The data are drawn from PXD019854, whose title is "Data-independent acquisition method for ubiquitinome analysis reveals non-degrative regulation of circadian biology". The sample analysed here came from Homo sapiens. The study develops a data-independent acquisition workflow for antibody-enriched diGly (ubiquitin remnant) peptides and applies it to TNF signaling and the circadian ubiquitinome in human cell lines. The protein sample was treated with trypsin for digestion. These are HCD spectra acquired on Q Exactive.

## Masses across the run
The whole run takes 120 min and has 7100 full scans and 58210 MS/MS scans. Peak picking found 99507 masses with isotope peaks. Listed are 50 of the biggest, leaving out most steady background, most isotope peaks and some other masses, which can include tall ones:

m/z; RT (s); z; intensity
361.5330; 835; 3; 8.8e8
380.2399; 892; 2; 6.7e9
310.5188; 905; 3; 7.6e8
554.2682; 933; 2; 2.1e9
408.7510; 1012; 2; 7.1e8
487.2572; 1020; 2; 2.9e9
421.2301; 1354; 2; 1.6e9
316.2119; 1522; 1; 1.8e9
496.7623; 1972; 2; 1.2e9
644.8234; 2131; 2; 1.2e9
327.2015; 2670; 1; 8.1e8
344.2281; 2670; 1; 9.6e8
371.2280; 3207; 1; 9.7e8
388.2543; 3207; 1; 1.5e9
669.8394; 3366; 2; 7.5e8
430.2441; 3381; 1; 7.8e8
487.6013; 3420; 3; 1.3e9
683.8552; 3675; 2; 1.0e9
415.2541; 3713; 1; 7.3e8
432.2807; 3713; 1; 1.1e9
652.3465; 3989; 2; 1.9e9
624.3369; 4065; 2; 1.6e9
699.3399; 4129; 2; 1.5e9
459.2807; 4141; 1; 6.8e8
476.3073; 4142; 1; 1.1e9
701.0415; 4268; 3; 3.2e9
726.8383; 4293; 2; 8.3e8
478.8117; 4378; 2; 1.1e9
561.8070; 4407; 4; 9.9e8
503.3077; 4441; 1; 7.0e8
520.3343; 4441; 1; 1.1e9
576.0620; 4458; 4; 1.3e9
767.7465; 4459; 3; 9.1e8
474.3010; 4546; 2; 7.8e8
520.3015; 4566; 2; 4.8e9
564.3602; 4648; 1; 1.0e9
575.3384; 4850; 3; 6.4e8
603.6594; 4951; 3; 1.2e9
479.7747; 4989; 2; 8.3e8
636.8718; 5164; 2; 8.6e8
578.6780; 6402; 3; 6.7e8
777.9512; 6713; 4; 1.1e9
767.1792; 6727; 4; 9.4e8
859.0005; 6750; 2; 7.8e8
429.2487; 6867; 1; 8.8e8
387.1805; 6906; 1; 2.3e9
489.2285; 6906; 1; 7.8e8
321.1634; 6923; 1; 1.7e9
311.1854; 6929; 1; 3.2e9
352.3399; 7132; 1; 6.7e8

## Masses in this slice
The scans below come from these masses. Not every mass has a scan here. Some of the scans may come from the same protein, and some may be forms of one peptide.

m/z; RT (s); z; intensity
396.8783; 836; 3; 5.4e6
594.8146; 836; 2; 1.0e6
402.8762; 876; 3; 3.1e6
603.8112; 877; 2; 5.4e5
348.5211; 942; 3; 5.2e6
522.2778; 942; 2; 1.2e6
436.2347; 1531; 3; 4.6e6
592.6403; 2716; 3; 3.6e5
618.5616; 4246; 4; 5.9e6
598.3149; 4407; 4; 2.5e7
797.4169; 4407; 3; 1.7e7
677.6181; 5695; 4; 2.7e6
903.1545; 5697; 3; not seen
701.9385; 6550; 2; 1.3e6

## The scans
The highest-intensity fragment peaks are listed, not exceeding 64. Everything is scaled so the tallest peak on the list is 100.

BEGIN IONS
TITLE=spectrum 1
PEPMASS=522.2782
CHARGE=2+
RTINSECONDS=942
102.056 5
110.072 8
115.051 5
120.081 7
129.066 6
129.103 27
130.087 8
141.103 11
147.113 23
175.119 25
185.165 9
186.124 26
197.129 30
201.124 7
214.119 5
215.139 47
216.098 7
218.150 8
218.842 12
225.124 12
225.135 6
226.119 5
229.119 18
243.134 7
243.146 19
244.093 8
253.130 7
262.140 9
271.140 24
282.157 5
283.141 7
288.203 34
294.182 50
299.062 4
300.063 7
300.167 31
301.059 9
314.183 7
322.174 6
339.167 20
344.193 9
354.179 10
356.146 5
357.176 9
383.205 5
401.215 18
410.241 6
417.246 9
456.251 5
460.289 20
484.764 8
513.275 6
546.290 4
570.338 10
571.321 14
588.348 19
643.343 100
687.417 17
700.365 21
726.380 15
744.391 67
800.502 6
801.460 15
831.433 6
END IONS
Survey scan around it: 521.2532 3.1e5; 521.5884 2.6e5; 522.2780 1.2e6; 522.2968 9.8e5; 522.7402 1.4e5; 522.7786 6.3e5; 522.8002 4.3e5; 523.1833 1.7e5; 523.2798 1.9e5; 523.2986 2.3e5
Peptide call: GK[+114.0429]TPEEIR (firm)
From: S-phase kinase-associated protein 1 (SKP1, P63208)
Ion assignments: immonium E = 102.06, y1 = 175.12, b2-H2O = 282.16, b2-NH3 = 283.14, y2 = 288.20, b2 = 300.17, y5++ = 322.17, internal PEE = 356.15, b3-H2O = 383.21, b3 = 401.22, y3 = 417.25, y7-H2O++ = 484.76, prec-H2O++ = 513.28, y4 = 546.29, y5 = 643.34, y6-H2O = 726.38, y6 = 744.39

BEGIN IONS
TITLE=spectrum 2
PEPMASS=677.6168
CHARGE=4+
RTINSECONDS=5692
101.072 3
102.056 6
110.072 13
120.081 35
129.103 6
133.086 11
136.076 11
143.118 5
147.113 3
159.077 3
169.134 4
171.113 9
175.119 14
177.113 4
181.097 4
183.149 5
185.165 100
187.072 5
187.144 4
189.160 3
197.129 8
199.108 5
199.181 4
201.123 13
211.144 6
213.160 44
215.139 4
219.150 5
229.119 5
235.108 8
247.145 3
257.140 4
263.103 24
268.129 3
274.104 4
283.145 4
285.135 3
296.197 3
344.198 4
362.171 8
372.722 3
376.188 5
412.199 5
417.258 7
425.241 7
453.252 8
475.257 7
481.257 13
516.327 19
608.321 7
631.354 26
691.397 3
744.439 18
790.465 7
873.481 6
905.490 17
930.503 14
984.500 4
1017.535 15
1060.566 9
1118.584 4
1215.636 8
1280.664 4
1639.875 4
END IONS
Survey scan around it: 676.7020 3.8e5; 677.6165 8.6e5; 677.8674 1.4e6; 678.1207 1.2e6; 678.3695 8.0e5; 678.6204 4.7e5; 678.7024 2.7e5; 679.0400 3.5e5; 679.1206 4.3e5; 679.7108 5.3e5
Peptide call: LVFDIPVFHPLVDPTSGELDVK[+114.0429]R (firm)
From: AKT-interacting protein (AKTIP, Q9H8T0)
Ion assignments: immonium E = 102.06, immonium H = 110.07, immonium F = 120.08, internal GE-CO = 159.08, internal PV-CO = 169.13, internal PT-CO = 171.11, y1 = 175.12, internal PT-H2O = 181.10, internal IP-CO = 183.15, a2 = 185.17, internal GE = 187.07, internal PV = 197.13, internal PT = 199.11, internal DI-CO = 201.12, internal IP = 211.14, b2 = 213.16, internal VF-CO = 219.15, internal DI = 229.12, internal FD-CO = 235.11, internal VF = 247.15, internal FH-CO = 257.14, internal FD = 263.10, internal SGE = 274.10, internal FH = 285.14, internal PVF = 344.20, internal VFD = 362.17, y5++ = 372.72, internal FDI = 376.19, y2 = 417.26, internal DIPV = 425.24, b4 = 475.26, internal PVFH = 481.26, y3 = 516.33, y10++ = 608.32, y4 = 631.35, internal PVFHPL = 691.40, y5 = 744.44, y6 = 873.48, y7 = 930.50, y8 = 1017.54, y18++ = 1060.57, y9 = 1118.58, y10 = 1215.64, y14 = 1639.88

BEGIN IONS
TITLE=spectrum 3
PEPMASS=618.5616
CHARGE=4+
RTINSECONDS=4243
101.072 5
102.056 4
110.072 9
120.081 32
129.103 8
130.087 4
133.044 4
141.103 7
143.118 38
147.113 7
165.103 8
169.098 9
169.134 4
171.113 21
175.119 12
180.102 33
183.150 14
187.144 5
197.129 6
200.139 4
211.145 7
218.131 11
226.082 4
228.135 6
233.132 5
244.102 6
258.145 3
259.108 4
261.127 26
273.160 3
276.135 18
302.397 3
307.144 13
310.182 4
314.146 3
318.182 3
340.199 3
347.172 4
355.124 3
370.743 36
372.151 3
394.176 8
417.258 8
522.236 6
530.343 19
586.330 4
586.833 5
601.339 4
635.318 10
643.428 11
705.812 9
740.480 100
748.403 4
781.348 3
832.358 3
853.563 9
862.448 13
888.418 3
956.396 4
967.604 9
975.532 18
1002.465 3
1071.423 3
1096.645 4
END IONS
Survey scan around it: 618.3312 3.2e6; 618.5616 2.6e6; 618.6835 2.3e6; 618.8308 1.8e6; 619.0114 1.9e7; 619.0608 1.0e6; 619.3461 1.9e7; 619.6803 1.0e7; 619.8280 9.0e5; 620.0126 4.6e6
Peptide call: LPALTVHVTQPK[+114.0429]DGGFC[+57.0215]EVC[+57.0215]K as its M+1 isotope (good)
From: Prosaposin (PSAP, P07602)
Ion assignments: immonium Q = 101.07, immonium E = 102.06, immonium H = 110.07, immonium F = 120.08, y1-H2O = 129.10, y1-NH3 = 130.09, immonium C(cam) = 133.04, y1 = 147.11, a2 = 183.15, b2 = 211.15, y2 = 307.14, y11++ = 705.81, y8 = 956.40, y9 = 1071.42

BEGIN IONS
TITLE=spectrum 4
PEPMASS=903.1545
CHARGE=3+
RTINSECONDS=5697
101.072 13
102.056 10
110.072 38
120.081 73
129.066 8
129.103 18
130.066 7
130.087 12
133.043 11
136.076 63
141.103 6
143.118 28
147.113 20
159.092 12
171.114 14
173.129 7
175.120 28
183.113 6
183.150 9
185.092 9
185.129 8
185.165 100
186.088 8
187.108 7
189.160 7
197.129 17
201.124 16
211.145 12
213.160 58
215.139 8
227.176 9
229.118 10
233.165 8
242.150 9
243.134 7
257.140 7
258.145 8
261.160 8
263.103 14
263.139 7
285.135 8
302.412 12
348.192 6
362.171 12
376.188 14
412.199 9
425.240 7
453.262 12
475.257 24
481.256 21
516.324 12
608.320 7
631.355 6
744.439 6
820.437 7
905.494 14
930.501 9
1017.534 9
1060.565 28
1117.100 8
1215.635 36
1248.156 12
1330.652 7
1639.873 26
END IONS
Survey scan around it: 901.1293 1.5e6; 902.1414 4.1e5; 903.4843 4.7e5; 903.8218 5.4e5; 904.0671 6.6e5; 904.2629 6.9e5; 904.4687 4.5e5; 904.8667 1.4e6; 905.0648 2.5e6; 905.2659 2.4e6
Same neutral mass as scan 2, at another charge and at about the same time. The peaks in common include scan 2's y4, y5, y7, y8, y10, y10++, y14 and y18++.
Peptide call: LVFDIPVFHPLVDPTSGELDVK[+114.0429]R (firm)
From: AKT-interacting protein (AKTIP, Q9H8T0)
Ion assignments: immonium E = 102.06, immonium H = 110.07, immonium F = 120.08, y1 = 175.12, internal IP-CO = 183.15, a2 = 185.17, internal PV = 197.13, internal DI-CO = 201.12, internal IP = 211.15, b2 = 213.16, internal EL-CO = 215.14, internal DI = 229.12, internal EL = 243.13, internal FH-CO = 257.14, internal FD = 263.10, internal FH = 285.14, internal VFD = 362.17, internal FDI = 376.19, internal DIPV = 425.24, b4 = 475.26, internal PVFH = 481.26, y3 = 516.32, y10++ = 608.32, y4 = 631.36, y5 = 744.44, y14++ = 820.44, y7 = 930.50, y8 = 1017.53, y18++ = 1060.57, y19++ = 1117.10, y10 = 1215.64, y21++ = 1248.16, y11 = 1330.65, y14 = 1639.87

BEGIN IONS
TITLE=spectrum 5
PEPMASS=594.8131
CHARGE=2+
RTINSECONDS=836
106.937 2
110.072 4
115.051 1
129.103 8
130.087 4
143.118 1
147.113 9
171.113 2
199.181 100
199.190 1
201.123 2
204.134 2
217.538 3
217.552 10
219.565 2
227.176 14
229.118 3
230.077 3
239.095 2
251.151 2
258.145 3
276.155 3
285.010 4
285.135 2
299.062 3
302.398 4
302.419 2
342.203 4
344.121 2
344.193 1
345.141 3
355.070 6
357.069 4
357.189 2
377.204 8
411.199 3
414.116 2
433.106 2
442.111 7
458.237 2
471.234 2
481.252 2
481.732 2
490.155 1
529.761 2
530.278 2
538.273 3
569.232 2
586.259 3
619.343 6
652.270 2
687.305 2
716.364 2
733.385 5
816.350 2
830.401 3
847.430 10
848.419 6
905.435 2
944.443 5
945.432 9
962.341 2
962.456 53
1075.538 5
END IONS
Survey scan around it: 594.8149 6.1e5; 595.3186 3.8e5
Peptide call: LIDNNK[+114.0429]TEK (firm)
From: Prosaposin (PSAP, P07602)
Ion assignments: y1-H2O = 129.10, y1-NH3 = 130.09, y1 = 147.11, a2 = 199.18, internal ID-CO = 201.12, b2 = 227.18, internal ID = 229.12, internal DN = 230.08, y2-H2O = 258.15, y2 = 276.16, b3 = 342.20, internal DNN = 344.12, internal K[+114.0429]T = 344.19, internal NK[+114.0429] = 357.19, y3 = 377.20, internal NK[+114.0429]T = 458.24, internal NNK[+114.0429] = 471.23, y7++ = 481.73, y8-NH3++ = 529.76, y8++ = 538.27, internal DNNK[+114.0429] = 586.26, y4 = 619.34, y5-NH3 = 716.36, y5 = 733.39, y6-NH3 = 830.40, y6 = 847.43, y7-H2O = 944.44, y7-NH3 = 945.43, y7 = 962.46, y8 = 1075.54

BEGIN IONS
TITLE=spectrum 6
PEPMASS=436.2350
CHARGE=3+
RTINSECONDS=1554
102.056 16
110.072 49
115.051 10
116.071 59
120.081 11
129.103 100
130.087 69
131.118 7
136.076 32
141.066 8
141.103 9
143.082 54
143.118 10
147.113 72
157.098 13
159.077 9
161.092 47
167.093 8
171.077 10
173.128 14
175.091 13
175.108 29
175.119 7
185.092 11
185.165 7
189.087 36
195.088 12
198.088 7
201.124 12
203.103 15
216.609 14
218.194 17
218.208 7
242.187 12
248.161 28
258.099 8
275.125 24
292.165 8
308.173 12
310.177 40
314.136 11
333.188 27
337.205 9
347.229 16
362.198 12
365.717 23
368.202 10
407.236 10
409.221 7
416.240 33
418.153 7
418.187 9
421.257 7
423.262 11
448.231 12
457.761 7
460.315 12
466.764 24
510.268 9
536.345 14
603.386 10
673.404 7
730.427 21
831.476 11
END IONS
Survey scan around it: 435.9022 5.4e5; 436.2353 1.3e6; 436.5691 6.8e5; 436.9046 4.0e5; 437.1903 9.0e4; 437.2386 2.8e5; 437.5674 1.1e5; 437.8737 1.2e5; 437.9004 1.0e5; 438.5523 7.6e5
Peptide call: no peptide assigned

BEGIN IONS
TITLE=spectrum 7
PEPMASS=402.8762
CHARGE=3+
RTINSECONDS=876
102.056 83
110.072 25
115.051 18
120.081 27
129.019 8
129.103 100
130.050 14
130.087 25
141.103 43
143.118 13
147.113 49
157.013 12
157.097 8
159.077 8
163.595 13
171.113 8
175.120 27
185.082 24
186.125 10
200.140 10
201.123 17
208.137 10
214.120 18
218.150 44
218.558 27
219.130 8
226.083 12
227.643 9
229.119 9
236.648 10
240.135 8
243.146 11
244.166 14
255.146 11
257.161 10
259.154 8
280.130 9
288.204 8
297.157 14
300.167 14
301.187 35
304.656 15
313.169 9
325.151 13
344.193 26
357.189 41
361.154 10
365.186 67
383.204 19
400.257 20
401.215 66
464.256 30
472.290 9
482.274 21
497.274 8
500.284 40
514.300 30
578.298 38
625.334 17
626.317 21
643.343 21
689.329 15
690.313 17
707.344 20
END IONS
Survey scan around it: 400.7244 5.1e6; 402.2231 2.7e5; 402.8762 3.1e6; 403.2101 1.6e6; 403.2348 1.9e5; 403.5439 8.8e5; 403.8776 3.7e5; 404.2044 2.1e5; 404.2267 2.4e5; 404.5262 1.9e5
Peptide call: K[+114.0429]TGVENVM[+15.9949]AK (firm)
From: Interleukin-1 receptor-associated kinase-like 2 (IRAK2, O43187)
Ion assignments: immonium E = 102.06, y1-H2O = 129.10, y1-NH3 = 130.09, y1 = 147.11, b2-H2O++ = 163.60, y2-H2O = 200.14, y2-NH3 = 201.12, y2 = 218.15, y3-CH4SO = 301.19, b2 = 344.19, internal NVM[+15.9949] = 361.15, y3 = 365.19, b3-H2O = 383.20, y4-CH4SO = 400.26, b3 = 401.22, y4 = 464.26, a4 = 472.29, b4-H2O = 482.27, b4 = 500.28, y5-CH4SO = 514.30, y5 = 578.30, y6-CH4SO = 643.34, y6-H2O = 689.33, y6-NH3 = 690.31, y6 = 707.34

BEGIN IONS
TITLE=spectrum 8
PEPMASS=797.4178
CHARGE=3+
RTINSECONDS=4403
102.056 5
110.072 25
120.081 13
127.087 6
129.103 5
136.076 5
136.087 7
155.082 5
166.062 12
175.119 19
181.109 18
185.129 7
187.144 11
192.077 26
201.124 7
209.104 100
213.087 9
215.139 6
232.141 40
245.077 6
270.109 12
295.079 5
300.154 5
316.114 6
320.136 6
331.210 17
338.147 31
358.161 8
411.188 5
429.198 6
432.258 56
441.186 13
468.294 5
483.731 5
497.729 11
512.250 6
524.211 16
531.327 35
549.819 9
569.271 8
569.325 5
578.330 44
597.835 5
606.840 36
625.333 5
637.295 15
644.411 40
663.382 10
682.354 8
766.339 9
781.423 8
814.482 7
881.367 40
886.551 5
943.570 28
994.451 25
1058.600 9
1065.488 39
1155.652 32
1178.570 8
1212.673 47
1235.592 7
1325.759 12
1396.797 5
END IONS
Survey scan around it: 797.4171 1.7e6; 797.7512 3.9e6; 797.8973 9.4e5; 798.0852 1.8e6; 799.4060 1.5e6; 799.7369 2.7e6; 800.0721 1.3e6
Peptide call: AHEGEIEDLALGPDGK[+114.0429]LVTVGR (firm)
From: Guanine nucleotide-exchange factor SEC12 (PREB, Q9HCU5)
Ion assignments: immonium E = 102.06, immonium H = 110.07, internal GP-CO = 127.09, internal GP = 155.08, y1 = 175.12, a2 = 181.11, internal LA = 185.13, internal VT = 201.12, b2 = 209.10, internal PD = 213.09, y2 = 232.14, internal ED = 245.08, internal GPD = 270.11, internal GEI = 300.15, internal EGE = 316.11, b3-H2O = 320.14, y3 = 331.21, b3 = 338.15, internal IED = 358.16, internal EGEI = 429.20, y4 = 432.26, b8++ = 441.19, b9++ = 497.73, internal PDGK[+114.0429] = 512.25, b5 = 524.21, y5 = 531.33, y10-H2O++ = 569.33, y10++ = 578.33, y11-H2O++ = 597.84, y11++ = 606.84, internal PDGK[+114.0429]L = 625.33, b6 = 637.30, y6 = 644.41, y12++ = 663.38, b7 = 766.34, b8 = 881.37, y7 = 886.55, y8 = 943.57, b9 = 994.45, y9 = 1058.60, b10 = 1065.49, y10 = 1155.65, b11 = 1178.57, y11 = 1212.67, b12 = 1235.59, y12 = 1325.76, y13 = 1396.80

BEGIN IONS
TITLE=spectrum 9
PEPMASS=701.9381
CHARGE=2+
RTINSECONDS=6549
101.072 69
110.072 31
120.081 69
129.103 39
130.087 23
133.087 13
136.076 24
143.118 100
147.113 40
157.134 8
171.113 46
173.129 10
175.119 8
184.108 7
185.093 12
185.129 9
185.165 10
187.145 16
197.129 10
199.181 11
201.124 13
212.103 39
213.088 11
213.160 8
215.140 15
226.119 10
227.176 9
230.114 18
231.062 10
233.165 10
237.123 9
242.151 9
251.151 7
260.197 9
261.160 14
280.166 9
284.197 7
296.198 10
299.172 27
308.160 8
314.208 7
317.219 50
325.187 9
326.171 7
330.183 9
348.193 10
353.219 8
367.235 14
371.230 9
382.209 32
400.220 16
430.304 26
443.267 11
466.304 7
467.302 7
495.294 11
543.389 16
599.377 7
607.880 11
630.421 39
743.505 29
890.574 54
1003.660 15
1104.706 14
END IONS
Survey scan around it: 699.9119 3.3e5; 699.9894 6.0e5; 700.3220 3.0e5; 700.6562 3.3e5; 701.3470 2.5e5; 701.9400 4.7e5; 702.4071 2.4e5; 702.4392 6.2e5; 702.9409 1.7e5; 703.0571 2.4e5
Peptide call: GIQTLFLSLIGLK (firm)
From: Helicase POLQ-like (HELQ, Q8TDG4)
Ion assignments: immonium Q = 101.07, immonium F = 120.08, y1-H2O = 129.10, y1-NH3 = 130.09, a2 = 143.12, y1 = 147.11, b2 = 171.11, internal LS-CO = 173.13, internal TL-CO = 187.15, internal TL-H2O = 197.13, internal LI-CO = 199.18, internal LS = 201.12, internal QT-H2O = 212.10, internal TL = 215.14, internal LI = 227.18, internal QT = 230.11, internal LF-CO = 233.17, internal IQ = 242.15, y2 = 260.20, internal LF = 261.16, internal LIG = 284.20, internal LSL-H2O = 296.20, b3 = 299.17, internal LSL = 314.21, y3 = 317.22, internal FLS-H2O = 330.18, internal FLS = 348.19, internal SLIG = 371.23, b4-H2O = 382.21, b4 = 400.22, y4 = 430.30, b5-H2O = 495.29, y5 = 543.39, y11-H2O++ = 607.88, y6 = 630.42, y7 = 743.51, y8 = 890.57, y9 = 1003.66, y10 = 1104.71

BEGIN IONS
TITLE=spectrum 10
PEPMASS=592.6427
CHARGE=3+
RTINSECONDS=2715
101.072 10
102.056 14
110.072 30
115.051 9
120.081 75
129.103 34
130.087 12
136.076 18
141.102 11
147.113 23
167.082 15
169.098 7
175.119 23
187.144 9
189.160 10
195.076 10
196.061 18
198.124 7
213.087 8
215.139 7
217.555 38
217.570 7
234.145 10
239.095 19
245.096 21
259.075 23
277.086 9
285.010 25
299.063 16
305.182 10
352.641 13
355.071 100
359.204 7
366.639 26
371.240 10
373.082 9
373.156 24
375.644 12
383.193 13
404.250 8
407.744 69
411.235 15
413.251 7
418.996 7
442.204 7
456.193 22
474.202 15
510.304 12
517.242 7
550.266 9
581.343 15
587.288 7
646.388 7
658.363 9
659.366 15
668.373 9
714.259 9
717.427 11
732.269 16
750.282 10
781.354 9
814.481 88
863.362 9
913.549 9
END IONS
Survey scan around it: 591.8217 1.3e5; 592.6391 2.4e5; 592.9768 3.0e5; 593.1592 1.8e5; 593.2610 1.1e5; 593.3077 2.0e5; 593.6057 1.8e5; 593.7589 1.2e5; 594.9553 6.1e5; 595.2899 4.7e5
Peptide call: EM[+15.9949]PM[+15.9949]QTLVPAK[+114.0429]VASK (firm)
From: Prosaposin (PSAP, P07602)
Ion assignments: immonium Q = 101.07, a1 = 102.06, y1-H2O = 129.10, y1-NH3 = 130.09, y1 = 147.11, b2-CH4SO = 213.09, y2 = 234.15, b2-H2O = 259.08, b2 = 277.09, y3 = 305.18, internal PM[+15.9949]Q = 373.16, y4 = 404.25, y7++ = 407.74, internal PAK[+114.0429] = 411.24, internal AK[+114.0429]V = 413.25, internal PM[+15.9949]QT = 474.20, internal VPAK[+114.0429] = 510.30, internal PAK[+114.0429]VA = 581.34, internal PM[+15.9949]QTL = 587.29, y5 = 646.39, internal PAK[+114.0429]VAS = 668.37, y6 = 717.43, b6-H2O = 732.27, b6 = 750.28, y7 = 814.48, b7 = 863.36, y8 = 913.55

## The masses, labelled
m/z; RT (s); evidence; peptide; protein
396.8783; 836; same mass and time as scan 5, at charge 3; LIDNNK[+114.0429]TEK; PSAP
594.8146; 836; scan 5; LIDNNK[+114.0429]TEK; PSAP
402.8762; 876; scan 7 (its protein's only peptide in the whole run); K[+114.0429]TGVENVM[+15.9949]AK; IRAK2 (rests on one peptide)
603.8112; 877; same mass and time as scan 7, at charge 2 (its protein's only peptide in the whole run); K[+114.0429]TGVENVM[+15.9949]AK; IRAK2 (rests on one peptide)
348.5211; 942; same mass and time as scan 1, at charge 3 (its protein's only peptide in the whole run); GK[+114.0429]TPEEIR; SKP1 (rests on one peptide)
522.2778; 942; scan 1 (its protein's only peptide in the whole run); GK[+114.0429]TPEEIR; SKP1 (rests on one peptide)
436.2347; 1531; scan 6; not assigned; -
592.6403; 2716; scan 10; EM[+15.9949]PM[+15.9949]QTLVPAK[+114.0429]VASK; PSAP
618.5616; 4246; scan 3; LPALTVHVTQPK[+114.0429]DGGFC[+57.0215]EVC[+57.0215]K as its M+1 isotope; PSAP
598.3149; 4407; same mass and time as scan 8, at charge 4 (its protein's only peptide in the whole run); AHEGEIEDLALGPDGK[+114.0429]LVTVGR; PREB (rests on one peptide)
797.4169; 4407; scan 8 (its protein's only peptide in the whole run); AHEGEIEDLALGPDGK[+114.0429]LVTVGR; PREB (rests on one peptide)
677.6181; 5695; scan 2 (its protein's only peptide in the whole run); LVFDIPVFHPLVDPTSGELDVK[+114.0429]R; AKTIP (rests on one peptide)
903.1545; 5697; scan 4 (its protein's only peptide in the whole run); LVFDIPVFHPLVDPTSGELDVK[+114.0429]R; AKTIP (rests on one peptide)
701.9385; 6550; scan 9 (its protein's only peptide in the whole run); GIQTLFLSLIGLK; HELQ (rests on one peptide)

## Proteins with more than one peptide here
- Scans 3, 5 and 10: 3 peptides of Prosaposin (PSAP, P07602). These scans cover residues 276-290, 328-336 and 393-413 of its 524 residues.